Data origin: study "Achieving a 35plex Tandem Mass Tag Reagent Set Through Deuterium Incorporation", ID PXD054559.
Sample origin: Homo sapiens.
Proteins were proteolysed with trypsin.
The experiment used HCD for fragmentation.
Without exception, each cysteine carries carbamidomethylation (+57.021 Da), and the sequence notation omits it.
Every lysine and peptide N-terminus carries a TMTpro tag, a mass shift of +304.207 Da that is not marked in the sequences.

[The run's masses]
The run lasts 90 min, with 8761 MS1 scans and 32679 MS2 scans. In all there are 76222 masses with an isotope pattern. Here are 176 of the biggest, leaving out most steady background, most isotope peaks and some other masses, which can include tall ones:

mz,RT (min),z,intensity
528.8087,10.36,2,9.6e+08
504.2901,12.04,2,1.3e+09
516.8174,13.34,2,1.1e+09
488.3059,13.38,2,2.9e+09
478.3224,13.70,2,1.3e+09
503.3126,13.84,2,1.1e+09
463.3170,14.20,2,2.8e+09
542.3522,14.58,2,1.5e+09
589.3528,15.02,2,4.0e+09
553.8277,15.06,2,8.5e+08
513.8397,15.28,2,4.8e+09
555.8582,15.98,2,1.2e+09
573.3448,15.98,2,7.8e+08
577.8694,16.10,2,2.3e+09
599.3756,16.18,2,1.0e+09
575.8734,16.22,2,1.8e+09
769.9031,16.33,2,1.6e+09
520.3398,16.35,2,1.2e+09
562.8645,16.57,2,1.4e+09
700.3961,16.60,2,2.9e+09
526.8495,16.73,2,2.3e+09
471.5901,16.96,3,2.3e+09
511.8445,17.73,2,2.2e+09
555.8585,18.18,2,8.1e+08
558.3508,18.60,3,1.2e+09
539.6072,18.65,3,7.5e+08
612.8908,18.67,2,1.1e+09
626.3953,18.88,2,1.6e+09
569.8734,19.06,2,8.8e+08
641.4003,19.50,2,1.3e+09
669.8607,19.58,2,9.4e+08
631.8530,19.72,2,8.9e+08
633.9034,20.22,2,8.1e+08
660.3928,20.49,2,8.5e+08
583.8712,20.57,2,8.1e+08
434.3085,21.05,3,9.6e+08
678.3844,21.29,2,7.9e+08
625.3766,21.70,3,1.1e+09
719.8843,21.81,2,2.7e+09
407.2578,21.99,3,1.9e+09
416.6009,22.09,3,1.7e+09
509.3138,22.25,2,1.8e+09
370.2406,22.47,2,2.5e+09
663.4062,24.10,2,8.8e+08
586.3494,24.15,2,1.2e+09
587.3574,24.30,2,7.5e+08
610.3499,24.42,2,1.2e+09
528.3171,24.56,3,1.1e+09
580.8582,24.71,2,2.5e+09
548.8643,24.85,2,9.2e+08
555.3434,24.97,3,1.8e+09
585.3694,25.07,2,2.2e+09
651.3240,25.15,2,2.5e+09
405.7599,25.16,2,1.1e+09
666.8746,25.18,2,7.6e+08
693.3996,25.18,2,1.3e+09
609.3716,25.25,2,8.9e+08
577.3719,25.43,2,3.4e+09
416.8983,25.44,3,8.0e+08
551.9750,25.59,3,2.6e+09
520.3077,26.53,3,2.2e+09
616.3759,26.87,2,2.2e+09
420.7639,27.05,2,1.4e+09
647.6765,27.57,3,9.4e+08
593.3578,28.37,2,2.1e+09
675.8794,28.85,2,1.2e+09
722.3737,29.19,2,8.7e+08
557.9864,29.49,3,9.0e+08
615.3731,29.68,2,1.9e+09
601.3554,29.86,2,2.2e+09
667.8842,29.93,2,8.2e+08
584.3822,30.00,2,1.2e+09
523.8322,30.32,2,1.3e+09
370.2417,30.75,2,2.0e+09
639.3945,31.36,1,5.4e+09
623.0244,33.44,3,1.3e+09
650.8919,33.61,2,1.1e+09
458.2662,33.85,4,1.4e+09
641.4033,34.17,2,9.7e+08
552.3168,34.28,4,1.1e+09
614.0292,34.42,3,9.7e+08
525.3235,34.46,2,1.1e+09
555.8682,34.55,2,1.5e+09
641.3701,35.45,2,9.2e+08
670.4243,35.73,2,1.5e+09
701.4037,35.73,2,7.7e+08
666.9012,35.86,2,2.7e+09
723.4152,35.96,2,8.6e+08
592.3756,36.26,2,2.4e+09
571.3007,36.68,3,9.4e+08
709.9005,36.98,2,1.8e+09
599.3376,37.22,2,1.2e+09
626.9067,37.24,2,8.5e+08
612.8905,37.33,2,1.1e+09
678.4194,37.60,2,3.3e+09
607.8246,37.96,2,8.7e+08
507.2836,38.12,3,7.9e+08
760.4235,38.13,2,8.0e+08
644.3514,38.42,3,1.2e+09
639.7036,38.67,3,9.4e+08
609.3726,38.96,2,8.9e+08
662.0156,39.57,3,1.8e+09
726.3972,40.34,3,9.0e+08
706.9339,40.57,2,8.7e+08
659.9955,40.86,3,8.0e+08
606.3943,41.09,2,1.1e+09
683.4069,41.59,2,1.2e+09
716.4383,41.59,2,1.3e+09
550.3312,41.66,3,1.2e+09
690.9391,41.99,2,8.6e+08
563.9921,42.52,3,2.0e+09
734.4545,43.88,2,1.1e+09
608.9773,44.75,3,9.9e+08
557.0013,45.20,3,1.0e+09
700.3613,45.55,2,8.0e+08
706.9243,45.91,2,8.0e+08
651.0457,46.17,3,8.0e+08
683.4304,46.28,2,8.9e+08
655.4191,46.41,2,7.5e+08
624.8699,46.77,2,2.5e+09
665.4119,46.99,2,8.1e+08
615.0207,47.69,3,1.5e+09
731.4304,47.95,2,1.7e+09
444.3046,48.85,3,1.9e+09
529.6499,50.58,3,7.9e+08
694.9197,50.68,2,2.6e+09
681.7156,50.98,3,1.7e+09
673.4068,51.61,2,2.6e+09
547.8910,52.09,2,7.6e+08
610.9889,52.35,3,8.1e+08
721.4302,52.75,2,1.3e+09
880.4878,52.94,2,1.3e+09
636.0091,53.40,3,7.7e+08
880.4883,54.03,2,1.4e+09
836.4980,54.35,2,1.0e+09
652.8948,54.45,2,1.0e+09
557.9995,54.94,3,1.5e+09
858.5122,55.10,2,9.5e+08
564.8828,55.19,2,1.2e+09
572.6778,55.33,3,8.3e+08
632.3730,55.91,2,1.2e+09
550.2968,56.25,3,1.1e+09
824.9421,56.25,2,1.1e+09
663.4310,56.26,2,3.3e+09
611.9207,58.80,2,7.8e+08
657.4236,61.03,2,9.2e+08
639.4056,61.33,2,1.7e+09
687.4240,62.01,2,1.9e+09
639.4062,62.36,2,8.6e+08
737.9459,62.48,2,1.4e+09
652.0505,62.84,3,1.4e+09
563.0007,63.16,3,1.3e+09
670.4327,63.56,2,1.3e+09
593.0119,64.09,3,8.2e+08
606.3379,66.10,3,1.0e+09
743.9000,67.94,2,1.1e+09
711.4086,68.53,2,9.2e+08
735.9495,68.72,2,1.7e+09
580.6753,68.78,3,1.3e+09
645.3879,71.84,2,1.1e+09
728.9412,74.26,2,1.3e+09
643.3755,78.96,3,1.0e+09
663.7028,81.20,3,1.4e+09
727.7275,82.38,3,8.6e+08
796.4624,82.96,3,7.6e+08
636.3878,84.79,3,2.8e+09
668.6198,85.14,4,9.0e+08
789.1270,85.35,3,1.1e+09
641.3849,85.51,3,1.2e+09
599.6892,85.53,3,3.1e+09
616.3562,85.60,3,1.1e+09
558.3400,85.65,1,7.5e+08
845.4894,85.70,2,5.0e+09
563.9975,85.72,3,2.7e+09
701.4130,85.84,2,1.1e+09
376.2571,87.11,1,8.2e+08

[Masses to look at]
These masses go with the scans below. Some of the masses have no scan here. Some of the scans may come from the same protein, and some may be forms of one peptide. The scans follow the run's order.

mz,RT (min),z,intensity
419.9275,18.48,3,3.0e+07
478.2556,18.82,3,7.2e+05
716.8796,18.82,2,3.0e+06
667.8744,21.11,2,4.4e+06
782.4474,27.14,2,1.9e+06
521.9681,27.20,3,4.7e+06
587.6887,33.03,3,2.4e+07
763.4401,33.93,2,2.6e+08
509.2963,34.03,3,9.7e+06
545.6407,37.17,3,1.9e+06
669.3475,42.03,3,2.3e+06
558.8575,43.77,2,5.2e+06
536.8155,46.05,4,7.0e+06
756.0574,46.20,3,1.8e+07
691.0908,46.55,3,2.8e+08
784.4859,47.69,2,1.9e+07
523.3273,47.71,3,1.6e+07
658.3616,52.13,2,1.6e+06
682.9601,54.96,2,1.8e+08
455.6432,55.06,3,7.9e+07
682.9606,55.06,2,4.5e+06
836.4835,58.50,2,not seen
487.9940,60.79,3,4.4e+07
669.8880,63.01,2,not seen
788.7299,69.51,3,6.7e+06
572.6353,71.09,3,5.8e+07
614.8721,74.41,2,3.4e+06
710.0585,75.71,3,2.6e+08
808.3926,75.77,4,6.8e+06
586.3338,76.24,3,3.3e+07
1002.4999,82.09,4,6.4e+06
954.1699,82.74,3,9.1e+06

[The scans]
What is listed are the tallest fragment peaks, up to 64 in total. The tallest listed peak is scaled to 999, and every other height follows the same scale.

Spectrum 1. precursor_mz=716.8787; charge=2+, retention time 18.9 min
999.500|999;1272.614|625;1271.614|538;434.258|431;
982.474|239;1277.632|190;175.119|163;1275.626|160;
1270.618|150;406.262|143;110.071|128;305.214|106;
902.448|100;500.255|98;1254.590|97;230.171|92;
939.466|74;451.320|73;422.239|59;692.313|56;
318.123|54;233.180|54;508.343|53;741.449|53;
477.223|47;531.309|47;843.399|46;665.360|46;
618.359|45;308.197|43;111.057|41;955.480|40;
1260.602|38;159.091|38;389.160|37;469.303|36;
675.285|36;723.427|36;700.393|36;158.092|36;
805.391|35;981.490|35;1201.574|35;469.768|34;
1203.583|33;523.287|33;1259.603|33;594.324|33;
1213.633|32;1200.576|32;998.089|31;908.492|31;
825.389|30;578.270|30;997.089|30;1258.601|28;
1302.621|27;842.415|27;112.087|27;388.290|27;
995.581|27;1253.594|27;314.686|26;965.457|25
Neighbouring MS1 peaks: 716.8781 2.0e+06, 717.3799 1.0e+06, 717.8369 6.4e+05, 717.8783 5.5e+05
Peak identities:
m/z 175.119: y_1 +R
m/z 477.223: y_4 +AAC
m/z 578.270: y_5 +T
m/z 692.313: y_6 +N
m/z 805.391: y_7 +L
m/z 902.448: y_8 +P
m/z 999.500: y_9 +P
m/z 500.255: y_9(2+)
m/z 434.258: b_1 +E
m/z 531.309: b_2 +P
m/z 741.449: b_4 +PL
m/z 158.092: y_1-NH3
m/z 318.123: y_2-NH3
m/z 389.160: y_3-NH3
m/z 675.285: y_6-NH3
m/z 981.490: y_9-H2O
m/z 982.474: y_9-NH3
m/z 406.262: a_1
m/z 308.197: int PPL
m/z 422.239: int PPLN
m/z 523.287: int PPLNT
m/z 594.324: int PPLNTA
m/z 112.087: imm(R-NH3)
m/z 305.214: cleaved tag
Likeliest peptide: EPPLNTAACR [very strong, 99%]
Protein: DDB1- and CUL4-associated factor 1 (DCAF1, Q9Y4B6)

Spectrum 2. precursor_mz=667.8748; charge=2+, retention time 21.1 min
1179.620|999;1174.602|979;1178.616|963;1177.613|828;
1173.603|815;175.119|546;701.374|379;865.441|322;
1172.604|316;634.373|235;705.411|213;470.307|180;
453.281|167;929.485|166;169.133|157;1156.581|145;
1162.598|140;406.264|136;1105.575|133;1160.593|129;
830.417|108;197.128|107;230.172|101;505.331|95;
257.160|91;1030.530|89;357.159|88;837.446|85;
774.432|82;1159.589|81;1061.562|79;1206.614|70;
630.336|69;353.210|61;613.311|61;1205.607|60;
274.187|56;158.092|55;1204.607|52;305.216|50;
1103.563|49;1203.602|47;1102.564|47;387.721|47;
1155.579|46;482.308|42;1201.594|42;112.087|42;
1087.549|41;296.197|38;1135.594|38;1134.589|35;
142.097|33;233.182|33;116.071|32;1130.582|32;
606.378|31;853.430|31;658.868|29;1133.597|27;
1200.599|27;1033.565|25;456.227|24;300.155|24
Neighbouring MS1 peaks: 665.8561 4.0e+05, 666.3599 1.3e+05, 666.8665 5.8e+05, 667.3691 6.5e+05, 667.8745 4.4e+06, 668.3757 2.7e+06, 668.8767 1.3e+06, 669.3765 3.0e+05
Peak identities:
m/z 175.119: y_1 +R
m/z 274.187: y_2 +V
m/z 470.307: y_4 +PV
m/z 630.336: y_5 +C
m/z 701.374: y_6 +A
m/z 830.417: y_7 +E
m/z 929.485: y_8 +V
m/z 406.264: b_1 +T
m/z 505.331: b_2 +V
m/z 634.373: b_3 +E
m/z 705.411: b_4 +A
m/z 865.441: b_5 +C
m/z 1061.562: b_7 +PV
m/z 158.092: y_1-NH3
m/z 257.160: y_2-NH3
m/z 453.281: y_4-NH3
m/z 613.311: y_5-NH3
m/z 606.378: a_3
m/z 837.446: a_5
m/z 1033.565: a_7
m/z 658.868: precursor-H2O(2+)
m/z 296.197: int PVV
m/z 300.155: int VEA
m/z 357.159: int CPV
m/z 456.227: int CPVV
m/z 112.087: imm(R-NH3)
m/z 305.216: cleaved tag
Likeliest peptide: TVEACPVVR [very strong, 99%]
Protein: Cation-independent mannose-6-phosphate receptor (IGF2R, P11717)

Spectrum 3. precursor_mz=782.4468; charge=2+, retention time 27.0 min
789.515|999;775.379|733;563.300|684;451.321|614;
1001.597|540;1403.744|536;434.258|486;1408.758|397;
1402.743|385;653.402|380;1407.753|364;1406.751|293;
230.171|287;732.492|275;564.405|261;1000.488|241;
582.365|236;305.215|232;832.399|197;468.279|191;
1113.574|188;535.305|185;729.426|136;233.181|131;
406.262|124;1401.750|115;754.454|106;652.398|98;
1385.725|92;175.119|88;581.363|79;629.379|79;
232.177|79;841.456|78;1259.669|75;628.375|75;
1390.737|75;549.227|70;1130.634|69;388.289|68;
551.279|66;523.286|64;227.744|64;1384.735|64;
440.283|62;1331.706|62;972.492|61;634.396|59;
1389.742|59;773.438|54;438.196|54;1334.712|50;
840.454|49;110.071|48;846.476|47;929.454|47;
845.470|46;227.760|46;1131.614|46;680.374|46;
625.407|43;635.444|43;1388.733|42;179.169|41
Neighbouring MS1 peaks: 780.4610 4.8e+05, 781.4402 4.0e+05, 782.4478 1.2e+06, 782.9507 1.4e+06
Peak identities:
m/z 451.321: y_1 +K
m/z 564.405: y_2 +L
m/z 635.444: y_3 +A
m/z 732.492: y_4 +P
m/z 789.515: y_5 +G
m/z 1001.597: y_7 +PD
m/z 1130.634: y_8 +E
m/z 434.258: b_1 +E
m/z 563.300: b_2 +E
m/z 775.379: b_4 +PD
m/z 832.399: b_5 +G
m/z 929.454: b_6 +P
m/z 1000.488: b_7 +A
m/z 1113.574: b_8 +L
m/z 406.262: a_1
m/z 535.305: a_2
m/z 972.492: a_7
m/z 773.438: precursor-H2O(2+)
m/z 438.196: int PDGPA
m/z 551.279: int PDGPAL
m/z 305.215: cleaved tag
Likeliest peptide: EEPDGPALK [very strong, 99%]
Protein: Zinc finger MIZ domain-containing protein 2 (ZMIZ2, Q8NF64)

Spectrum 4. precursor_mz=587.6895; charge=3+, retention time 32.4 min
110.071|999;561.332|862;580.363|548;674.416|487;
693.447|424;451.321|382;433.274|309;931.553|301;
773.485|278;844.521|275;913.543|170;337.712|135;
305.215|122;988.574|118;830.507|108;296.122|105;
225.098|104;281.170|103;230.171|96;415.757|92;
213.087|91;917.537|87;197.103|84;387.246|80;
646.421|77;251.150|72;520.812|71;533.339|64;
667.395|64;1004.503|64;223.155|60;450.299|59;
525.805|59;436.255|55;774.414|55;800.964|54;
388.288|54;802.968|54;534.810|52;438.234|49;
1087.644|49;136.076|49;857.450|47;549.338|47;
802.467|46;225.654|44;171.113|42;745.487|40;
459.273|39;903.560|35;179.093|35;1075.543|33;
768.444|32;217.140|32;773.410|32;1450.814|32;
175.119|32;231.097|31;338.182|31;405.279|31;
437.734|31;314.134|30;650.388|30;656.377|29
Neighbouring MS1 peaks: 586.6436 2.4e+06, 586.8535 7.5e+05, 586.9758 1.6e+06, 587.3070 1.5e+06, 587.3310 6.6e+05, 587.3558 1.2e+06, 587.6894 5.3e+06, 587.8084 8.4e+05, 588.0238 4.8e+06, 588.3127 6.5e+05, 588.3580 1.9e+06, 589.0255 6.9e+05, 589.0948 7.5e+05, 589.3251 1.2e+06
Peak identities:
m/z 451.321: y_1 +K
m/z 580.363: y_2 +E
m/z 693.447: y_3 +L
m/z 830.507: y_4 +H
m/z 415.757: y_4(2+)
m/z 917.537: y_5 +S
m/z 459.273: y_5(2+)
m/z 988.574: y_6 +A
m/z 1087.644: y_7 +V
m/z 433.274: b_1 +Q
m/z 561.332: b_2 +Q
m/z 674.416: b_3 +L
m/z 773.485: b_4 +V
m/z 844.521: b_5 +A
m/z 931.553: b_6 +S
m/z 534.810: b_7(2+) +H
m/z 913.543: b_6-H2O
m/z 525.805: b_7-H2O(2+)
m/z 405.279: a_1
m/z 533.339: a_2
m/z 646.421: a_3
m/z 745.487: a_4
m/z 903.560: a_6
m/z 171.113: int VA
m/z 197.103: int SH-CO
m/z 223.155: int HL-CO
m/z 225.098: int SH
m/z 251.150: int HL
m/z 338.182: int SHL
m/z 110.071: imm(H)
m/z 305.215: cleaved tag
Likeliest peptide: QQLVASHLEK [very strong, 99%]
Protein: Dynactin subunit 2 (DCTN2, Q13561)

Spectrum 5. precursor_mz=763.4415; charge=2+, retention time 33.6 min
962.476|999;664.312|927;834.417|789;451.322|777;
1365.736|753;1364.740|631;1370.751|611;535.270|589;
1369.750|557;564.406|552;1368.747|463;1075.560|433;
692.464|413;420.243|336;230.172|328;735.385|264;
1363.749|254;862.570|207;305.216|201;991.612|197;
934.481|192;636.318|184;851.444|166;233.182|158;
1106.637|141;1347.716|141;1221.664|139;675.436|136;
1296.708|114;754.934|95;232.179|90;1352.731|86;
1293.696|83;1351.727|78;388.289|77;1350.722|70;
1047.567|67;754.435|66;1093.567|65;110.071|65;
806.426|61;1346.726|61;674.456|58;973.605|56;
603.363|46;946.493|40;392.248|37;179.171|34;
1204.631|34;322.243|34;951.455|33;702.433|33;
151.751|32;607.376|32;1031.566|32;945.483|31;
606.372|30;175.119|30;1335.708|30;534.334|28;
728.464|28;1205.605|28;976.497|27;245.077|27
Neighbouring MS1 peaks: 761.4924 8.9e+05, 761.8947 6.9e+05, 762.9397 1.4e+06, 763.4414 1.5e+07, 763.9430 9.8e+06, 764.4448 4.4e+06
Peak identities:
m/z 451.322: y_1 +K
m/z 564.406: y_2 +L
m/z 692.464: y_3 +Q
m/z 862.570: y_5 +VA
m/z 991.612: y_6 +E
m/z 1106.637: y_7 +D
m/z 420.243: b_1 +D
m/z 535.270: b_2 +D
m/z 664.312: b_3 +E
m/z 834.417: b_5 +VA
m/z 962.476: b_6 +Q
m/z 1075.560: b_7 +L
m/z 674.456: y_3-H2O
m/z 675.436: y_3-NH3
m/z 973.605: y_6-H2O
m/z 392.248: a_1
m/z 636.318: a_3
m/z 806.426: a_5
m/z 934.481: a_6
m/z 1047.567: a_7
m/z 754.435: precursor-H2O(2+)
m/z 754.934: precursor-NH3(2+)
m/z 245.077: int DE
m/z 305.216: cleaved tag
Likeliest peptide: DDEVAQLK [very strong, 99%]
Protein: L-lactate dehydrogenase B chain (LDHB, P07195)

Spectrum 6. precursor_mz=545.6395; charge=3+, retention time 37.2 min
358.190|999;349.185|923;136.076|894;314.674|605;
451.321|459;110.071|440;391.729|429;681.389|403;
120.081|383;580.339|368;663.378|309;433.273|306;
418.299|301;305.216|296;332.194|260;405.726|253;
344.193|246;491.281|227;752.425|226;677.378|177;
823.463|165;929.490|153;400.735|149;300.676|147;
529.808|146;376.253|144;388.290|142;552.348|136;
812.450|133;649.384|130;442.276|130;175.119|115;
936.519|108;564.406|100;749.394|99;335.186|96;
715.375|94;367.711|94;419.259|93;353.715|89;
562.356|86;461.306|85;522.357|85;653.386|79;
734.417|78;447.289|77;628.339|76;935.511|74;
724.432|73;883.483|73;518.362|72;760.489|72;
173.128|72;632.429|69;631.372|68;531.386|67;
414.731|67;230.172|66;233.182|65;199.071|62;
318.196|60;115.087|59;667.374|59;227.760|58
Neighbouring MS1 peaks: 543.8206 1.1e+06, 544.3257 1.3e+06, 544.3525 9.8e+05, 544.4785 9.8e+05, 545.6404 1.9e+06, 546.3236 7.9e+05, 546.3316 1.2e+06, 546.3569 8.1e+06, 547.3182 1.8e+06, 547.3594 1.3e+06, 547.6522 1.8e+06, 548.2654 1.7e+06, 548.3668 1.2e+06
Peak identities:
m/z 451.321: y_1 +K
m/z 649.384: y_3 +S[Dehydrated]E
m/z 812.450: y_4 +Y
m/z 883.483: y_5 +A
m/z 376.253: b_1 +A
m/z 433.273: b_2 +G
m/z 580.339: b_3 +F
m/z 681.389: b_4 +T
m/z 752.425: b_5 +A
m/z 823.463: b_6 +A
m/z 562.356: y_2-H2O
m/z 631.372: y_3-H2O
m/z 936.519: y_6-H2O
m/z 663.378: b_4-H2O
m/z 734.417: b_5-H2O
m/z 552.348: a_3
m/z 724.432: a_5
m/z 120.081: imm(F)
m/z 136.076: imm(Y)
m/z 305.216: cleaved tag
Likeliest peptide: AGFTAAYS[Dehydrated]EK [weak, 50%] or AGFTAAYSE[Dehydrated]K [weak, 40%]
Protein: Cation-independent mannose-6-phosphate receptor (IGF2R, P11717)

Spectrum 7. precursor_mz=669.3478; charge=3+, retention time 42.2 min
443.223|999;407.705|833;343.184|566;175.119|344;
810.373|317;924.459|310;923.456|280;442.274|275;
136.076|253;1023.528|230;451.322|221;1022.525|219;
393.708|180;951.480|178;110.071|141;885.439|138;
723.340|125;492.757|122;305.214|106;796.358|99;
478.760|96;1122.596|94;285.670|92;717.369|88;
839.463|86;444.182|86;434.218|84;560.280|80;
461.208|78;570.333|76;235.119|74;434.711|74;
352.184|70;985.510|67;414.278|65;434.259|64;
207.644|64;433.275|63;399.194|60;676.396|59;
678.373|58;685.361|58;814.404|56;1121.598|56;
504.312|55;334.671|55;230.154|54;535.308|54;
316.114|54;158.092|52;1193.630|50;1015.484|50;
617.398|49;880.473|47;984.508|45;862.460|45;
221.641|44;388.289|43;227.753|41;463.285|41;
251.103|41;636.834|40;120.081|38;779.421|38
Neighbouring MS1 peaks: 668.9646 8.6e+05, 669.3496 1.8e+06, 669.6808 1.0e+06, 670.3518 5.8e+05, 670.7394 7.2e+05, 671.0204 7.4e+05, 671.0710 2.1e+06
Peak identities:
m/z 175.119: y_1 +R
m/z 461.208: y_4 +NGD
m/z 560.280: y_5 +V
m/z 723.340: y_6 +Y
m/z 810.373: y_7 +S
m/z 923.456: y_8 +L
m/z 1022.525: y_9 +V
m/z 1121.598: y_10 +V
m/z 442.274: b_1 +H
m/z 221.641: b_1(2+)
m/z 570.333: b_2 +Q
m/z 285.670: b_2(2+)
m/z 685.361: b_3 +D
m/z 343.184: b_3(2+)
m/z 814.404: b_4 +E
m/z 407.705: b_4(2+)
m/z 885.439: b_5 +A
m/z 443.223: b_5(2+)
m/z 984.508: b_6 +V
m/z 492.757: b_6(2+)
m/z 158.092: y_1-NH3
m/z 444.182: y_4-NH3
m/z 334.671: b_3-NH3(2+)
m/z 399.194: b_4-NH3(2+)
m/z 434.218: b_5-H2O(2+)
m/z 434.711: b_5-NH3(2+)
m/z 414.278: a_1
m/z 251.103: int SY
m/z 316.114: int DEA
m/z 110.071: imm(H)
m/z 136.076: imm(Y)
m/z 305.214: cleaved tag
m/z 924.459: y_8 13C
m/z 1023.528: y_9 13C
Likeliest peptide: HQDEAVVLSYVNGDR [very strong, 99%]
Protein: Cation-independent mannose-6-phosphate receptor (IGF2R, P11717)

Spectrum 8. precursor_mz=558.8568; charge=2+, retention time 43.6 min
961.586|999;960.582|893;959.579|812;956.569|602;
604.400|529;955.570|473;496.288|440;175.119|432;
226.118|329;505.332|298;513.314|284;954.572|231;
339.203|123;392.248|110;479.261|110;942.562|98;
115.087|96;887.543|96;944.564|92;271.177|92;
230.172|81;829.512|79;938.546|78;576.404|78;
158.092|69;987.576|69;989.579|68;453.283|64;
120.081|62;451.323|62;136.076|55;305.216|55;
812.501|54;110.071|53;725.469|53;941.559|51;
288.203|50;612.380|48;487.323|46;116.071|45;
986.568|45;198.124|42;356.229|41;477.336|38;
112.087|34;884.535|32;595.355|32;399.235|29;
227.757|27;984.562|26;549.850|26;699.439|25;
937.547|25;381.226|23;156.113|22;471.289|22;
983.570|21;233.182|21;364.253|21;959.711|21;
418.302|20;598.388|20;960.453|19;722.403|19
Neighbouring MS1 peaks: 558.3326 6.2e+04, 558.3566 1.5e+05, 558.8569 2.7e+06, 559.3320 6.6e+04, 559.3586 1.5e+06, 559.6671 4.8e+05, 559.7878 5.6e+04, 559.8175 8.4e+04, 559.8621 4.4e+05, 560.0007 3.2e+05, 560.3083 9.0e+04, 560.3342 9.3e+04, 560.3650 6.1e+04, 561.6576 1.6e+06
Peak identities:
m/z 175.119: y_1 +R
m/z 288.203: y_2 +L
m/z 513.314: y_4 +PQ
m/z 612.380: y_5 +V
m/z 725.469: y_6 +L
m/z 392.248: b_1 +S
m/z 505.332: b_2 +L
m/z 604.400: b_3 +V
m/z 829.512: b_5 +PQ
m/z 158.092: y_1-NH3
m/z 271.177: y_2-NH3
m/z 399.235: y_3-NH3
m/z 496.288: y_4-NH3
m/z 595.355: y_5-NH3
m/z 487.323: b_2-H2O
m/z 364.253: a_1
m/z 477.336: a_2
m/z 576.404: a_3
m/z 549.850: precursor-H2O(2+)
m/z 339.203: int PQL
m/z 112.087: imm(R-NH3)
m/z 305.216: cleaved tag
Likeliest peptide: SLVPQLR [strong, 95%]
Protein: SWI/SNF-related matrix-associated actin-dependent regulator of chromatin subfamily A member 2 (SMARCA2, P51531)

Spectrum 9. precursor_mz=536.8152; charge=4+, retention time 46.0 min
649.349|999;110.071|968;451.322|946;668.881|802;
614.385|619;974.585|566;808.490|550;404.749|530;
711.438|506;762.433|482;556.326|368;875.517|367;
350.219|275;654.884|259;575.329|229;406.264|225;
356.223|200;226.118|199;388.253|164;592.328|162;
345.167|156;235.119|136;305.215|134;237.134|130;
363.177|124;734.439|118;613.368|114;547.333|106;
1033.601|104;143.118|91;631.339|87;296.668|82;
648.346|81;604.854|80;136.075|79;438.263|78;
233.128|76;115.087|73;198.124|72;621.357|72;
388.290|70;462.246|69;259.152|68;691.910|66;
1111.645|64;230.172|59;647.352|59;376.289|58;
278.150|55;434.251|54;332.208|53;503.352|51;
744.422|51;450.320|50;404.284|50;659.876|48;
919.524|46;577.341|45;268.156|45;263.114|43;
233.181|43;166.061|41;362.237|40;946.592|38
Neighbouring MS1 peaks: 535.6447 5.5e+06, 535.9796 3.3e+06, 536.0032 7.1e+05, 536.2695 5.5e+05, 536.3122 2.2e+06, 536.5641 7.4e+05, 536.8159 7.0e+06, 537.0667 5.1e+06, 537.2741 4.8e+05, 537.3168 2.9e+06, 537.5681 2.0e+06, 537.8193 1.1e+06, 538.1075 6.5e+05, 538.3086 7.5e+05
Peak identities:
m/z 451.322: y_1 +K
m/z 614.385: y_2 +Y
m/z 711.438: y_3 +P
m/z 356.223: y_3(2+)
m/z 808.490: y_4 +P
m/z 404.749: y_4(2+)
m/z 1033.601: y_6 +PQ
m/z 691.910: y_9(2+) +LVH
m/z 406.264: b_1 +T
m/z 592.328: b_3 +EG
m/z 649.349: b_4 +G
m/z 762.433: b_5 +I
m/z 875.517: b_6 +L
m/z 974.585: b_7 +V
m/z 1111.645: b_8 +H
m/z 556.326: b_8(2+)
m/z 604.854: b_9(2+) +P
m/z 668.881: b_10(2+) +Q
m/z 919.524: y_5-NH3
m/z 631.339: b_4-H2O
m/z 744.422: b_5-H2O
m/z 659.876: b_10-H2O(2+)
m/z 621.357: a_4
m/z 734.439: a_5
m/z 946.592: a_7
m/z 198.124: int PQ-CO
m/z 226.118: int PQ
m/z 235.119: int HP
m/z 237.134: int VH
m/z 350.219: int LVH
m/z 363.177: int HPQ
m/z 462.246: int VHPQ
m/z 110.071: imm(H)
m/z 136.075: imm(Y)
m/z 305.215: cleaved tag
Likeliest peptide: TEGGILVHPQPPYK [very strong, 99%]
Protein: DDB1- and CUL4-associated factor 1 (DCAF1, Q9Y4B6)

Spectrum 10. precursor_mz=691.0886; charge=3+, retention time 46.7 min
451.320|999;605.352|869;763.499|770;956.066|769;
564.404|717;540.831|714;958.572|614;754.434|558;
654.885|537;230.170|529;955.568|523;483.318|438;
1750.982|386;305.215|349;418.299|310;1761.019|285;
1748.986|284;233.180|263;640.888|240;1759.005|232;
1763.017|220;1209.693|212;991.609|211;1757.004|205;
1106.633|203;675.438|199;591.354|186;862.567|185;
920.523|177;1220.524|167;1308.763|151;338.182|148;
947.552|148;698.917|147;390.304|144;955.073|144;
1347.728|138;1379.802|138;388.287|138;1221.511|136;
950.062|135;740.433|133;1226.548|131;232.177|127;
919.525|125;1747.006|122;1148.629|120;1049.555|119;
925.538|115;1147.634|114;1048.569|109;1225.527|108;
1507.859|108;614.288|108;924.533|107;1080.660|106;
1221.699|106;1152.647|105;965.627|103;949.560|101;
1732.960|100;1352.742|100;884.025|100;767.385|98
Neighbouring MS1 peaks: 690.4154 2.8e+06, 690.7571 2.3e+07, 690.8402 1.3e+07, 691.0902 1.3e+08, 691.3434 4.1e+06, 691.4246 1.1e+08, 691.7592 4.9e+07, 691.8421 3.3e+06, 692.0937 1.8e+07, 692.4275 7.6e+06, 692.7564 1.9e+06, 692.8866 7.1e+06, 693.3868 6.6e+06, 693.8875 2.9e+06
Compared with scan 5, this peptide measures about 545.38 Da heavier. Recurring here: that scan's y_1, y_2, y_5, y_6 and y_7. Moved by the same mass: that scan's b_1 to 965.627 (b_3 here), b_2 to 1080.660 (b_4 here), b_3 to 1209.693 (b_5 here), b_5 to 1379.802 (b_7 here), b_6 to 1507.859 (b_8 here).
Peak identities:
m/z 451.320: y_1 +K
m/z 564.404: y_2 +L
m/z 763.499: y_4 +AQ
m/z 862.567: y_5 +V
m/z 991.609: y_6 +E
m/z 1106.633: y_7 +D
m/z 418.299: b_1 +L
m/z 965.627: b_3 +KD
m/z 483.318: b_3(2+)
m/z 1080.660: b_4 +D
m/z 540.831: b_4(2+)
m/z 1209.693: b_5 +E
m/z 605.352: b_5(2+)
m/z 1308.763: b_6 +V
m/z 654.885: b_6(2+)
m/z 1379.802: b_7 +A
m/z 1507.859: b_8 +Q
m/z 754.434: b_8(2+)
m/z 675.438: y_3-NH3
m/z 390.304: a_1
m/z 305.215: cleaved tag
Likeliest peptide: LKDDEVAQLK [very strong, 99%]
Protein: L-lactate dehydrogenase B chain (LDHB, P07195)

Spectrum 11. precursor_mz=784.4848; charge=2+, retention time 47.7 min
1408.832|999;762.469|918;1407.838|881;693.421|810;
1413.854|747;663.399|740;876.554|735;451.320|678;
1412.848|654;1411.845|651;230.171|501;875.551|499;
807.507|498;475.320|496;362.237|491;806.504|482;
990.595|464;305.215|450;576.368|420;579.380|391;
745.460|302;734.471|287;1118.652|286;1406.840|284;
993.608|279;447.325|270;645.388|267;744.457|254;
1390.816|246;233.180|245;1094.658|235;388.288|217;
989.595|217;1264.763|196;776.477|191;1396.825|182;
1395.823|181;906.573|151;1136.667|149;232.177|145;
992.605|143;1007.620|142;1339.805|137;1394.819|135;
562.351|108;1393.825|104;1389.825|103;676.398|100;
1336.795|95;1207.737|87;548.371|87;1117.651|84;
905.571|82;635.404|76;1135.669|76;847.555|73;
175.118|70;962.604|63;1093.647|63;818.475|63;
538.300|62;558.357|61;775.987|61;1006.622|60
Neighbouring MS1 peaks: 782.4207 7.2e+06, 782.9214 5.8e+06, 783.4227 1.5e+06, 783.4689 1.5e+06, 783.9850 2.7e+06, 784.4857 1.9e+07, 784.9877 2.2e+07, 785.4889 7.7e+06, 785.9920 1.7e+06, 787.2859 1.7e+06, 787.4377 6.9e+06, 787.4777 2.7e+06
Peak identities:
m/z 451.320: y_1 +K
m/z 579.380: y_2 +Q
m/z 693.421: y_3 +N
m/z 806.504: y_4 +I
m/z 905.571: y_5 +V
m/z 992.605: y_6 +S
m/z 1093.647: y_7 +T
m/z 362.237: b_1 +G
m/z 475.320: b_2 +L
m/z 576.368: b_3 +T
m/z 663.399: b_4 +S
m/z 762.469: b_5 +V
m/z 875.551: b_6 +I
m/z 989.595: b_7 +N
m/z 1117.651: b_8 +Q
m/z 562.351: y_2-NH3
m/z 676.398: y_3-NH3
m/z 558.357: b_3-H2O
m/z 645.388: b_4-H2O
m/z 744.457: b_5-H2O
m/z 447.325: a_2
m/z 548.371: a_3
m/z 635.404: a_4
m/z 734.471: a_5
m/z 847.555: a_6
m/z 305.215: cleaved tag
m/z 807.507: y_4 13C
Likeliest peptide: GLTSVINQK [very strong, 99%]
Protein: L-lactate dehydrogenase B chain (LDHB, P07195)

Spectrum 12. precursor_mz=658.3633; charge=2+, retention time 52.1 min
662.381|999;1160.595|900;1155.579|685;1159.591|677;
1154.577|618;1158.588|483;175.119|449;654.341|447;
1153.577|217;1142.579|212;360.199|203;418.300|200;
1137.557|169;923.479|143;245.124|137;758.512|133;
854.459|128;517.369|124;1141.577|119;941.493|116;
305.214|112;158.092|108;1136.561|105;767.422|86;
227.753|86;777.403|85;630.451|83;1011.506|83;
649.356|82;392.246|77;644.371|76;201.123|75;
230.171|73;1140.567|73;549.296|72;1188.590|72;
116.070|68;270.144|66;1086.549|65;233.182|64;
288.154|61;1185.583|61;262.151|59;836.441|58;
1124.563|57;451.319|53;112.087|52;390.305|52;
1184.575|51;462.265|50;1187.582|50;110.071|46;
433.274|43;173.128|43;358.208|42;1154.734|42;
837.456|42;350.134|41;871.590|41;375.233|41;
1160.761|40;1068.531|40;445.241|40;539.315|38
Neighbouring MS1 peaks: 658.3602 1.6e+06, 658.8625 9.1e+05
Peak identities:
m/z 175.119: y_1 +R
m/z 262.151: y_2 +S
m/z 375.233: y_3 +L
m/z 462.265: y_4 +S
m/z 549.296: y_5 +S
m/z 662.381: y_6 +L
m/z 777.403: y_7 +D
m/z 392.246: b_1 +S
m/z 539.315: b_2 +F
m/z 654.341: b_3 +D
m/z 767.422: b_4 +L
m/z 854.459: b_5 +S
m/z 941.493: b_6 +S
m/z 158.092: y_1-NH3
m/z 245.124: y_2-NH3
m/z 358.208: y_3-NH3
m/z 445.241: y_4-NH3
m/z 644.371: y_6-H2O
m/z 836.441: b_5-H2O
m/z 923.479: b_6-H2O
m/z 649.356: precursor-H2O(2+)
m/z 270.144: int LSS-H2O
m/z 288.154: int LSS
m/z 112.087: imm(R-NH3)
m/z 305.214: cleaved tag
Likeliest peptide: SFDLSSLSR [very strong, 99%]
Protein: Cation-independent mannose-6-phosphate receptor (IGF2R, P11717)

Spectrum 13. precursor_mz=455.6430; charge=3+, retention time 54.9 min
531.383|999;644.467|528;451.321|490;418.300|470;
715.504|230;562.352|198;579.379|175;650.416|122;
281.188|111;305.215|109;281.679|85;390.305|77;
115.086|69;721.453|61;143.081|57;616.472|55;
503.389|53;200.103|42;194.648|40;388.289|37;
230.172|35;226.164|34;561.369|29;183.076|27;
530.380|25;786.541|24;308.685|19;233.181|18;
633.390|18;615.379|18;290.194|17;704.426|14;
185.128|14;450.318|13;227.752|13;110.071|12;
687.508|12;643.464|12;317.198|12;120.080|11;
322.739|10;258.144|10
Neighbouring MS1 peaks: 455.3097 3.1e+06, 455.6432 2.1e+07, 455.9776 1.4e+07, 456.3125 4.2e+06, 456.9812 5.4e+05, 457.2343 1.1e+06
Peak identities:
m/z 451.321: y_1 +K
m/z 226.164: y_1(2+)
m/z 579.379: y_2 +Q
m/z 290.194: y_2(2+)
m/z 650.416: y_3 +A
m/z 721.453: y_4 +A
m/z 418.300: b_1 +L
m/z 531.383: b_2 +L
m/z 644.467: b_3 +I
m/z 715.504: b_4 +A
m/z 786.541: b_5 +A
m/z 561.369: y_2-H2O
m/z 562.352: y_2-NH3
m/z 281.679: y_2-NH3(2+)
m/z 633.390: y_3-NH3
m/z 317.198: y_3-NH3(2+)
m/z 704.426: y_4-NH3
m/z 390.305: a_1
m/z 503.389: a_2
m/z 616.472: a_3
m/z 687.508: a_4
m/z 115.086: int AA-CO
m/z 143.081: int AA
m/z 185.128: int IA
m/z 200.103: int AQ
m/z 305.215: cleaved tag
Likeliest peptide: LLIAAQK [very strong, 99%]
Protein: Erlin-1 (ERLIN1, O75477) (or a close relative)

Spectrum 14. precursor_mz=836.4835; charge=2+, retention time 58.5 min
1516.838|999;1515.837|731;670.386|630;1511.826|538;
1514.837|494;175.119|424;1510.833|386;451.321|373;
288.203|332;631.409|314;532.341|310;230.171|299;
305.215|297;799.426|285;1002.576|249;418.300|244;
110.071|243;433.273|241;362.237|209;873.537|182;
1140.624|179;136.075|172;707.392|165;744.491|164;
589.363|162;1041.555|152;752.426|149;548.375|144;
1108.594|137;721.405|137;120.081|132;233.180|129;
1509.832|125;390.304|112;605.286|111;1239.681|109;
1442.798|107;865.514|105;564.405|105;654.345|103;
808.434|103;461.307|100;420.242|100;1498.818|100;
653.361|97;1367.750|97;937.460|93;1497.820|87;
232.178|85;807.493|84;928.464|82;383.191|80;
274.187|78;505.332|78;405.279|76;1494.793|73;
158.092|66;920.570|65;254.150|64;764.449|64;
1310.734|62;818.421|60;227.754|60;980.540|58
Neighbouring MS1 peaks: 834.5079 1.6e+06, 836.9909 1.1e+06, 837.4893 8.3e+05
Peak identities:
m/z 175.119: y_1 +R
m/z 288.203: y_2 +L
m/z 670.386: y_6
m/z 799.426: y_7 +E
m/z 928.464: y_8 +E
m/z 1041.555: y_9 +L
m/z 1140.624: y_10 +V
m/z 1239.681: y_11 +V
m/z 1310.734: y_12 +A
m/z 362.237: b_1 +G
m/z 433.273: b_2 +A
m/z 532.341: b_3 +V
m/z 631.409: b_4 +V
m/z 744.491: b_5 +L
m/z 873.537: b_6 +E
m/z 1002.576: b_7 +E
m/z 158.092: y_1-NH3
m/z 653.361: y_6-NH3
m/z 405.279: a_2
m/z 254.150: int PVG
m/z 383.191: int EPVG
m/z 305.215: cleaved tag
Likeliest peptide: GAVVLEEPVGELR [very strong, 99%]
Protein: Phosphoribosylformylglycinamidine synthase (PFAS, O15067)

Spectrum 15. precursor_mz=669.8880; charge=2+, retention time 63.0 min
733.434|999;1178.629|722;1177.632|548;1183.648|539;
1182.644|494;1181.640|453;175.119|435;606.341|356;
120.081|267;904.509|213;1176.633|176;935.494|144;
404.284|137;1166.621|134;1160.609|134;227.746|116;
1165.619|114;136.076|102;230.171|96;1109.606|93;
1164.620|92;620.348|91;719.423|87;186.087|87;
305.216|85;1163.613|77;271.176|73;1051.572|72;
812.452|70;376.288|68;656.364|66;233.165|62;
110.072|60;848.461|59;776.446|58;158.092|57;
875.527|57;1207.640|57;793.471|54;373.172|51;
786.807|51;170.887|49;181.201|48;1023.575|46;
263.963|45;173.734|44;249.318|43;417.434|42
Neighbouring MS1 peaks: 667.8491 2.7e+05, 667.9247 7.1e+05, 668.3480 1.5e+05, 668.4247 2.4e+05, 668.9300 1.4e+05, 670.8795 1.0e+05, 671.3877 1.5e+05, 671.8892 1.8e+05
Peak identities:
m/z 175.119: y_1 +R
m/z 620.348: y_5
m/z 733.434: y_6 +L
m/z 848.461: y_7 +D
m/z 935.494: y_8 +S
m/z 404.284: b_1 +V
m/z 606.341: b_3 +SD
m/z 719.423: b_4 +L
m/z 776.446: b_5 +G
m/z 904.509: b_6 +Q
m/z 1051.572: b_7 +F
m/z 158.092: y_1-NH3
m/z 271.176: y_2-NH3
m/z 376.288: a_1
m/z 1023.575: a_7
m/z 373.172: int SDLG
m/z 120.081: imm(F)
m/z 305.216: cleaved tag
Likeliest peptide: VSDLGQFIR [very strong, 99%]
Protein: A-kinase anchor protein 10, mitochondrial (AKAP10, O43572)

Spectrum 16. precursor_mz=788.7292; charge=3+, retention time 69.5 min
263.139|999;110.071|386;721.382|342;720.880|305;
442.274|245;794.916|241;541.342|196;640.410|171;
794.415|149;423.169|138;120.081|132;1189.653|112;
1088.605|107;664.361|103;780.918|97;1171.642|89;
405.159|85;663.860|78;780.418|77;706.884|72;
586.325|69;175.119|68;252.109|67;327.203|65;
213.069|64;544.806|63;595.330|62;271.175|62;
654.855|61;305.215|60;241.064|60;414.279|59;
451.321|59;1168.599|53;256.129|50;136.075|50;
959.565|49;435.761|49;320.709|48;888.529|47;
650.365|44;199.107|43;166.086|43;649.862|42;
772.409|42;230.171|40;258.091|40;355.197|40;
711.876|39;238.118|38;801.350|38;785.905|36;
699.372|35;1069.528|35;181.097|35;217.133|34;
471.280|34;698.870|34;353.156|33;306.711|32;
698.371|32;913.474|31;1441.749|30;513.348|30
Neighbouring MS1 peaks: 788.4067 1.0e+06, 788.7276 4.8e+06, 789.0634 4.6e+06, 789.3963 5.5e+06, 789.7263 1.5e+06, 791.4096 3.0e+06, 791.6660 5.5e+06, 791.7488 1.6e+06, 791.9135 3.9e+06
Peak identities:
m/z 166.086: y_1 +F
m/z 263.139: y_2 +P
m/z 423.169: y_3 +C
m/z 442.274: b_1 +H
m/z 541.342: b_2 +V
m/z 271.175: b_2(2+)
m/z 640.410: b_3 +V
m/z 320.709: b_3(2+)
m/z 888.529: b_5 +FT
m/z 959.565: b_6 +A
m/z 1088.605: b_7 +E
m/z 544.806: b_7(2+)
m/z 1189.653: b_8 +T
m/z 595.330: b_8(2+)
m/z 663.860: b_9(2+) +H
m/z 720.880: b_10(2+) +N
m/z 794.415: b_11(2+) +F
m/z 405.159: y_3-H2O
m/z 435.761: b_5-H2O(2+)
m/z 471.280: b_6-H2O(2+)
m/z 1171.642: b_8-H2O
m/z 586.325: b_8-H2O(2+)
m/z 654.855: b_9-H2O(2+)
m/z 711.876: b_10-H2O(2+)
m/z 785.905: b_11-NH3(2+)
m/z 414.279: a_1
m/z 513.348: a_2
m/z 181.097: int PT-H2O
m/z 199.107: int PT
m/z 238.118: int PTG-H2O
m/z 252.109: int HN
m/z 256.129: int PTG
m/z 258.091: int CP
m/z 353.156: int THN
m/z 355.197: int PTGV
m/z 110.071: imm(H)
m/z 120.081: imm(F)
m/z 305.215: cleaved tag
m/z 664.361: b_9(2+) 13C
m/z 721.382: b_10(2+) 13C
m/z 794.916: b_11(2+) 13C
Likeliest peptide: HVVFTAETHNFPTGVCPF [very strong, 99%]
Protein: Phosphoribosylformylglycinamidine synthase (PFAS, O15067)

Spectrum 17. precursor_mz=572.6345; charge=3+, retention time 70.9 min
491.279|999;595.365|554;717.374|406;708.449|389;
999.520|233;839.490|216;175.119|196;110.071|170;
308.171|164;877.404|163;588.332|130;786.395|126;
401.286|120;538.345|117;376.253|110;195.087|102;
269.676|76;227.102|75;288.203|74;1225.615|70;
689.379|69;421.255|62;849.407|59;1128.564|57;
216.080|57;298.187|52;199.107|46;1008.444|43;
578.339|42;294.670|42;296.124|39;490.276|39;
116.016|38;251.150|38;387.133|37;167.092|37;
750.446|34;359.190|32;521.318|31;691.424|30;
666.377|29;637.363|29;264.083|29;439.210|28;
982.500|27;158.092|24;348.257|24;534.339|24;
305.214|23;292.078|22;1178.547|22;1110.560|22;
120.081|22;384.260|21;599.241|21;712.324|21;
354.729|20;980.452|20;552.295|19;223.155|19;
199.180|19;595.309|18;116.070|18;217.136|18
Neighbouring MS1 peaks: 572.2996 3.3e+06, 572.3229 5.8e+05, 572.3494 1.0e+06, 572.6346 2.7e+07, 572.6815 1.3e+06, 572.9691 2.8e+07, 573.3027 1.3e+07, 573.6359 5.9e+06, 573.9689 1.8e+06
Peak identities:
m/z 175.119: y_1 +R
m/z 288.203: y_2 +L
m/z 401.286: y_3 +L
m/z 538.345: y_4 +H
m/z 269.676: y_4(2+)
m/z 595.365: y_5 +G
m/z 298.187: y_5(2+)
m/z 708.449: y_6 +L
m/z 354.729: y_6(2+)
m/z 839.490: y_7 +M
m/z 999.520: y_8 +C
m/z 1128.564: y_9 +E
m/z 1225.615: y_10 +P
m/z 376.253: b_1 +A
m/z 491.279: b_2 +D
m/z 588.332: b_3 +P
m/z 717.374: b_4 +E
m/z 877.404: b_5 +C
m/z 1008.444: b_6 +M
m/z 1178.547: b_8 +LG
m/z 158.092: y_1-NH3
m/z 384.260: y_3-NH3
m/z 521.318: y_4-NH3
m/z 578.339: y_5-NH3
m/z 691.424: y_6-NH3
m/z 982.500: y_8-NH3
m/z 1110.560: y_9-H2O
m/z 348.257: a_1
m/z 689.379: a_4
m/z 849.407: a_5
m/z 980.452: a_6
m/z 167.092: int GH-CO
m/z 195.087: int GH
m/z 199.107: int PE-CO
m/z 223.155: int HL-CO
m/z 227.102: int PE
m/z 251.150: int HL
m/z 264.083: int CM-CO
m/z 292.078: int CM
m/z 308.171: int LGH
m/z 387.133: int PEC
m/z 421.255: int LGHL
m/z 439.210: int MLGH
m/z 110.071: imm(H)
m/z 305.214: cleaved tag
Likeliest peptide: ADPECMLGHLLR [very strong, 99%]
Protein: DDB1- and CUL4-associated factor 1 (DCAF1, Q9Y4B6)

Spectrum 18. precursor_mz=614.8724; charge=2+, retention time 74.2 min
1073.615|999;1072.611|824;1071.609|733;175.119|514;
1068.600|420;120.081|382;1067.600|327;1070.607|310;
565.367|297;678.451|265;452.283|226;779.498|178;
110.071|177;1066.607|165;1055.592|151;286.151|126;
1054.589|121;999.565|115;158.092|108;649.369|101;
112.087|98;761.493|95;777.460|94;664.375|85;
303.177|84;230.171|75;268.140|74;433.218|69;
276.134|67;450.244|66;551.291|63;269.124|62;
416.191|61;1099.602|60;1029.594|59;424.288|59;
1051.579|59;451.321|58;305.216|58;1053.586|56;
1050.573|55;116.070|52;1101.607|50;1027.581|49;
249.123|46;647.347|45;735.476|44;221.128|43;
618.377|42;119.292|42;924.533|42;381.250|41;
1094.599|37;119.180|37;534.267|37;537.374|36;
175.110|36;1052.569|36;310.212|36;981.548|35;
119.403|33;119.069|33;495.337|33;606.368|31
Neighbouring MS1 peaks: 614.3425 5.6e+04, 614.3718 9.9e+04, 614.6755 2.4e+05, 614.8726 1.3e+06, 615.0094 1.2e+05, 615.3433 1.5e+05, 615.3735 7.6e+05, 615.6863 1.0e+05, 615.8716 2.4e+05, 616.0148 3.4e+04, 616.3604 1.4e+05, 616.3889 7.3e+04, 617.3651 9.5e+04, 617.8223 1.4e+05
Peak identities:
m/z 175.119: y_1 +R
m/z 303.177: y_2 +Q
m/z 450.244: y_3 +F
m/z 551.291: y_4 +T
m/z 664.375: y_5 +L
m/z 777.460: y_6 +L
m/z 452.283: b_1 +F
m/z 565.367: b_2 +L
m/z 678.451: b_3 +L
m/z 779.498: b_4 +T
m/z 158.092: y_1-NH3
m/z 286.151: y_2-NH3
m/z 433.218: y_3-NH3
m/z 534.267: y_4-NH3
m/z 647.347: y_5-NH3
m/z 761.493: b_4-H2O
m/z 424.288: a_1
m/z 537.374: a_2
m/z 112.087: imm(R-NH3)
m/z 120.081: imm(F)
m/z 305.216: cleaved tag
Likeliest peptide: FLLTFQR [very strong, 99%]
Protein: Adenylate cyclase type 6 (ADCY6, O43306)

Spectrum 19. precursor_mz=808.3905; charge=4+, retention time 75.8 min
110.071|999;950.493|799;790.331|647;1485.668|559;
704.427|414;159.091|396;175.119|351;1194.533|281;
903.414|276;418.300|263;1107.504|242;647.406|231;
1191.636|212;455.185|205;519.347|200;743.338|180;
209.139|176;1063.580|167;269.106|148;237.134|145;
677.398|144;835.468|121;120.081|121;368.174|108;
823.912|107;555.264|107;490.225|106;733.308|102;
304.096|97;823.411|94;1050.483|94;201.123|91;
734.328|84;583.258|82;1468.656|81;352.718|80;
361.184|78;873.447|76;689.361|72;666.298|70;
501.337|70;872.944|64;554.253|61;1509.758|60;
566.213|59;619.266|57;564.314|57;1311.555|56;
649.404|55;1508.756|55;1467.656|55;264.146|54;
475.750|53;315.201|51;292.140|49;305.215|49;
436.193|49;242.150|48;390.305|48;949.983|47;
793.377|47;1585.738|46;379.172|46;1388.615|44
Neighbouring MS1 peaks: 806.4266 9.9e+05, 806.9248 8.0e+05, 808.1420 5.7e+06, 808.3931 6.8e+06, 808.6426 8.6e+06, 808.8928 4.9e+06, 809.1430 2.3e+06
Peak identities:
m/z 175.119: y_1 +R
m/z 361.184: y_3 +AD
m/z 490.225: y_4 +E
m/z 619.266: y_5 +E
m/z 733.308: y_6 +N
m/z 790.331: y_7 +G
m/z 903.414: y_8 +I
m/z 1050.483: y_9 +F
m/z 1107.504: y_10 +G
m/z 554.253: y_10(2+)
m/z 1194.533: y_11 +S
m/z 666.298: y_12(2+) +H
m/z 1388.615: y_13 +G
m/z 1485.668: y_14 +P
m/z 743.338: y_14(2+)
m/z 418.300: b_1 +L
m/z 519.347: b_2 +T
m/z 647.406: b_3 +Q
m/z 704.427: b_4 +G
m/z 835.468: b_5 +M
m/z 950.493: b_6 +D
m/z 1063.580: b_7 +I
m/z 1191.636: b_8 +Q
m/z 1508.756: b_10 +WM
m/z 823.411: b_11(2+) +H
m/z 872.944: b_12(2+) +V
m/z 949.983: b_14(2+) +PG
m/z 1467.656: y_14-H2O
m/z 1468.656: y_14-NH3
m/z 734.328: y_14-H2O(2+)
m/z 501.337: b_2-H2O
m/z 390.305: a_1
m/z 209.139: int HV-CO
m/z 237.134: int HV
m/z 242.150: int IQ
m/z 269.106: int MH
m/z 292.140: int PGH
m/z 304.096: int GMD
m/z 368.174: int MHV
m/z 379.172: int PGHS
m/z 436.193: int PGHSG
m/z 455.185: int WMH
m/z 583.258: int PGHSGF
m/z 110.071: imm(H)
m/z 120.081: imm(F)
m/z 159.091: imm(W)
m/z 305.215: cleaved tag
m/z 823.912: b_11(2+) 13C
m/z 873.447: b_12(2+) 13C
m/z 1509.758: b_10 13C
Likeliest peptide: LTQGMDIQWMHVPGHSGFIGNEEADR selected as M+1 [very strong, 99%]
Protein: Ribonuclease H1 (RNASEH1, O60930)

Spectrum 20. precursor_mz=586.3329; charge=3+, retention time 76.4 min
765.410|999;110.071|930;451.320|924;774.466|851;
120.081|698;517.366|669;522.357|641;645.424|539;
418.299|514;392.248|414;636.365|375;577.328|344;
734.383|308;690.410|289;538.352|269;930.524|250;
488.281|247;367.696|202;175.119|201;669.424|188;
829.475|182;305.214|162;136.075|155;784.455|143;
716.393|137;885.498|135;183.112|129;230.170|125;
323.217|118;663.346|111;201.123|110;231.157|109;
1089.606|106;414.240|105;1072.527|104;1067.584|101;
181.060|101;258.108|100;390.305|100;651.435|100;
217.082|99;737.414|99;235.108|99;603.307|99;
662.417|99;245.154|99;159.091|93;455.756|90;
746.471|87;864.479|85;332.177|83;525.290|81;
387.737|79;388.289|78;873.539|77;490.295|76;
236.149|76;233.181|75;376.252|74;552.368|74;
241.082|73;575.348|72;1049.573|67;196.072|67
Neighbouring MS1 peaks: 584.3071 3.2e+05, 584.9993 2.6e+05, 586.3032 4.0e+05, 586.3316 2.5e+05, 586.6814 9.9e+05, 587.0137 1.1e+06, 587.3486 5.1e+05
Peak identities:
m/z 175.119: y_1 +R
m/z 488.281: y_4 +ALE
m/z 603.307: y_5 +D
m/z 716.393: y_6 +L
m/z 829.475: y_7 +L
m/z 930.524: y_8 +T
m/z 1067.584: y_9 +H
m/z 490.295: b_2 +NA
m/z 577.328: b_3 +S
m/z 690.410: b_4 +I
m/z 414.240: b_5(2+) +H
m/z 1049.573: y_9-H2O
m/z 525.290: y_9-H2O(2+)
m/z 455.756: b_6-H2O(2+)
m/z 662.417: a_4
m/z 110.071: imm(H)
m/z 305.214: cleaved tag
Likeliest peptide: NASIHTLLDALER [very strong, 98%]
Protein: Tumor necrosis factor receptor superfamily member 10A (TNFRSF10A, O00220)

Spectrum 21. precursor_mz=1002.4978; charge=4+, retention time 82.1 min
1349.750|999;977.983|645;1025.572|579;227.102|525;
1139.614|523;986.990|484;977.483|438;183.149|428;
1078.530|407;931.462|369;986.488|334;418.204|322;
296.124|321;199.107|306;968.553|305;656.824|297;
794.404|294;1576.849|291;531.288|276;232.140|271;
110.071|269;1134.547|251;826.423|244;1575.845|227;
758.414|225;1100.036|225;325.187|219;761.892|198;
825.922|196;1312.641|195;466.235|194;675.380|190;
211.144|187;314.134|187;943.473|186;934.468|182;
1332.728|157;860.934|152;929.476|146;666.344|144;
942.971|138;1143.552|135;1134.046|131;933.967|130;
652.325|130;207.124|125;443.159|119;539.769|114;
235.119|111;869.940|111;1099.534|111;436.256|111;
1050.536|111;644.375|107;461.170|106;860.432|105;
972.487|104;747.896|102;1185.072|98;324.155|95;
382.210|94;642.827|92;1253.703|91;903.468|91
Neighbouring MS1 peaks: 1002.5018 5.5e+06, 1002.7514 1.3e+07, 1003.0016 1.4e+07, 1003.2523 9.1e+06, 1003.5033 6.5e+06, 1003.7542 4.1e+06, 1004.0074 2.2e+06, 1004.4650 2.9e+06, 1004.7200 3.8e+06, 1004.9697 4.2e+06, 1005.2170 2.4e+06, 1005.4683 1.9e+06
Peak identities:
m/z 232.140: y_2 +GR
m/z 418.204: y_4 +GE
m/z 531.288: y_5 +L
m/z 644.375: y_6 +I
m/z 758.414: y_7 +N
m/z 968.553: y_9 +PI
m/z 1025.572: y_10 +G
m/z 1139.614: y_11 +N
m/z 1349.750: y_13 +PL
m/z 675.380: y_13(2+)
m/z 1575.845: y_15 +PE
m/z 436.256: b_1 +M
m/z 666.344: b_3 +TE
m/z 794.404: b_4 +Q
m/z 931.462: b_5 +H
m/z 466.235: b_5(2+)
m/z 1078.530: b_6 +F
m/z 539.769: b_6(2+)
m/z 1312.641: b_8 +PH
m/z 656.824: b_8(2+)
m/z 761.892: b_10(2+) +PI
m/z 825.922: b_11(2+) +Q
m/z 942.971: b_13(2+) +SF
m/z 986.488: b_14(2+) +S
m/z 1099.534: b_16(2+) +PE
m/z 1332.728: y_13-NH3
m/z 860.432: b_12-H2O(2+)
m/z 933.967: b_13-H2O(2+)
m/z 977.483: b_14-H2O(2+)
m/z 977.983: b_14-NH3(2+)
m/z 1134.046: b_17-H2O(2+)
m/z 1134.547: b_17-NH3(2+)
m/z 903.468: a_5
m/z 1050.536: a_6
m/z 183.149: int PI-CO
m/z 199.107: int PE-CO
m/z 207.124: int PH-CO
m/z 211.144: int PI
m/z 227.102: int PE
m/z 235.119: int PH
m/z 296.124: int SPE-H2O
m/z 314.134: int SPE
m/z 324.155: int PEP
m/z 325.187: int PLN
m/z 382.210: int PLNG
m/z 461.170: int PESM[Oxidation]
m/z 110.071: imm(H)
m/z 826.423: b_11(2+) 13C
m/z 860.934: b_12-H2O(2+) 13C
m/z 934.468: b_13-H2O(2+) 13C
m/z 943.473: b_13(2+) 13C
m/z 986.990: b_14(2+) 13C
m/z 1100.036: b_16(2+) 13C
m/z 1576.849: y_15 13C
Likeliest peptide: MTEQHFPHPIQSFSPESM[Oxidation]PEPLNGPINILGEGR [very strong, 99%]
Protein: Phosphoribosylformylglycinamidine synthase (PFAS, O15067)

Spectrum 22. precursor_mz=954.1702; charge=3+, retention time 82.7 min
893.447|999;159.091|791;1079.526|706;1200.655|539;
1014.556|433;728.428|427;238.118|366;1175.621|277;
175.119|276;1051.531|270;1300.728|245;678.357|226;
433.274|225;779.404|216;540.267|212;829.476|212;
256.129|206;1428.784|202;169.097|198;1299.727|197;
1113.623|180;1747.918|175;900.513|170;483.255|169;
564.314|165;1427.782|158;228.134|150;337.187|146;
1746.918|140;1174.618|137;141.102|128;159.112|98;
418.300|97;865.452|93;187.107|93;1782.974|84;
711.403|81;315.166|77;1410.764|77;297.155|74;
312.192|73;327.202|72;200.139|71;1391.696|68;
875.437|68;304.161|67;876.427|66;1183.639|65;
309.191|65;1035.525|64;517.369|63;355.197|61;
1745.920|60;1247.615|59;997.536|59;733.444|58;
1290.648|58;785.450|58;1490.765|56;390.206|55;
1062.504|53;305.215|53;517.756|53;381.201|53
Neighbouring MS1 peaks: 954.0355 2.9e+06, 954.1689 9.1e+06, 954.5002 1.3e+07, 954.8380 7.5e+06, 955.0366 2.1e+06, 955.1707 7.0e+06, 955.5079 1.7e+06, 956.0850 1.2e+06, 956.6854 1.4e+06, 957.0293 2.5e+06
Peak identities:
m/z 175.119: y_1 +R
m/z 304.161: y_2 +E
m/z 728.428: y_6
m/z 829.476: y_7 +T
m/z 900.513: y_8 +A
m/z 1014.556: y_9 +N
m/z 1113.623: y_10 +V
m/z 1200.655: y_11 +S
m/z 1299.727: y_12 +V
m/z 1427.782: y_13 +Q
m/z 433.274: b_1 +Q
m/z 564.314: b_2 +M
m/z 678.357: b_3 +N
m/z 779.404: b_4 +T
m/z 893.447: b_5 +N
m/z 1079.526: b_6 +W
m/z 1247.615: b_8 +PA
m/z 711.403: y_6-NH3
m/z 997.536: y_9-NH3
m/z 1183.639: y_11-NH3
m/z 1410.764: y_13-NH3
m/z 875.437: b_5-H2O
m/z 876.427: b_5-NH3
m/z 1062.504: b_6-NH3
m/z 865.452: a_5
m/z 1051.531: a_6
m/z 141.102: int PA-CO
m/z 159.112: int SV-CO
m/z 169.097: int PA
m/z 187.107: int SV
m/z 200.139: int VQ-CO
m/z 228.134: int VQ
m/z 238.118: int PAS-H2O
m/z 256.129: int PAS
m/z 297.155: int SVQ-H2O
m/z 312.192: int TPL
m/z 315.166: int SVQ
m/z 327.202: int VQV
m/z 355.197: int PASV
m/z 483.255: int PASVQ
m/z 159.091: imm(W)
m/z 305.215: cleaved tag
m/z 1300.728: y_12 13C
m/z 1428.784: y_13 13C
Likeliest peptide: QMNTNWPASVQVSVNATPLTIER [very strong, 99%]
Protein: Zinc finger MIZ domain-containing protein 2 (ZMIZ2, Q8NF64) (or a close relative)

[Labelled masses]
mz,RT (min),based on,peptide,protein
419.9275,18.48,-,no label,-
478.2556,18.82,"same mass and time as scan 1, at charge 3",EPPLNTAACR,DCAF1
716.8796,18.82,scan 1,EPPLNTAACR,DCAF1
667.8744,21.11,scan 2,TVEACPVVR,IGF2R
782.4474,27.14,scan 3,EEPDGPALK,ZMIZ2
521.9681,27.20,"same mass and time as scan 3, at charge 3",EEPDGPALK,ZMIZ2
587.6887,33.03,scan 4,QQLVASHLEK,DCTN2
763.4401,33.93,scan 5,DDEVAQLK,LDHB
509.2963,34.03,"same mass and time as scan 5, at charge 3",DDEVAQLK,LDHB
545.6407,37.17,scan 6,AGFTAAYS[Dehydrated]EK (site uncertain),IGF2R
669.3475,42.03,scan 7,HQDEAVVLSYVNGDR,IGF2R
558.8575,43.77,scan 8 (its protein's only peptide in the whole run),SLVPQLR,SMARCA2 (rests on one peptide)
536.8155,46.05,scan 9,TEGGILVHPQPPYK,DCAF1
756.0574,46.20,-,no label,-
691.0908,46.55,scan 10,LKDDEVAQLK,LDHB
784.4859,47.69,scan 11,GLTSVINQK,LDHB
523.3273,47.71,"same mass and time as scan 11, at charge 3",GLTSVINQK,LDHB
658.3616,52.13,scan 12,SFDLSSLSR,IGF2R
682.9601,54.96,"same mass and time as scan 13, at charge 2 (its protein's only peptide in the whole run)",LLIAAQK,ERLIN1 (or a close relative) (rests on one peptide)
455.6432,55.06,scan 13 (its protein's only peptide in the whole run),LLIAAQK,ERLIN1 (or a close relative) (rests on one peptide)
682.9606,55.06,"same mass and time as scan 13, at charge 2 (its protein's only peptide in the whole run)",LLIAAQK,ERLIN1 (or a close relative) (rests on one peptide)
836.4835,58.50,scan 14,GAVVLEEPVGELR,PFAS
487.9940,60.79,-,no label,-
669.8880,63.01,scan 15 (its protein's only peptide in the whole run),VSDLGQFIR,AKAP10 (rests on one peptide)
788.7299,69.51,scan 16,HVVFTAETHNFPTGVCPF,PFAS
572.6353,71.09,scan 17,ADPECMLGHLLR,DCAF1
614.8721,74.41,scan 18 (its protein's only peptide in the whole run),FLLTFQR,ADCY6 (rests on one peptide)
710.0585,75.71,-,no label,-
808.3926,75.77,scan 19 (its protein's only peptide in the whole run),LTQGMDIQWMHVPGHSGFIGNEEADR selected as M+1,RNASEH1 (rests on one peptide)
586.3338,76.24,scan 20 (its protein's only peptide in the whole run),NASIHTLLDALER,TNFRSF10A (rests on one peptide)
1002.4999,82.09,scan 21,MTEQHFPHPIQSFSPESM[Oxidation]PEPLNGPINILGEGR,PFAS
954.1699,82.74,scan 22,QMNTNWPASVQVSVNATPLTIER,ZMIZ2 (or a close relative)

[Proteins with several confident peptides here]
- Scans 1, 9 and 17: 3 peptides of DDB1- and CUL4-associated factor 1 (DCAF1, Q9Y4B6). These scans cover residues 65-76, 98-107 and 546-559 of its 1507 residues.
- Scans 2, 6, 7 and 12: 4 peptides of Cation-independent mannose-6-phosphate receptor (IGF2R, P11717). These scans cover residues 1213-1221, 1378-1386, 1536-1545 and 1878-1892 of its 2491 residues.
- Scans 3 and 22: 2 peptides of Zinc finger MIZ domain-containing protein 2 (ZMIZ2, Q8NF64). These scans cover residues 478-500 and 693-701 of its 920 residues. 1 of the peptides could also come from a close relative.
- Scans 5, 10 and 11: 3 peptides of L-lactate dehydrogenase B chain (LDHB, P07195). These scans cover residues 300-318 of its 334 residues.
- Scans 14, 16 and 21: 3 peptides of Phosphoribosylformylglycinamidine synthase (PFAS, O15067). These scans cover residues 149-181, 303-320 and 996-1008 of its 1338 residues.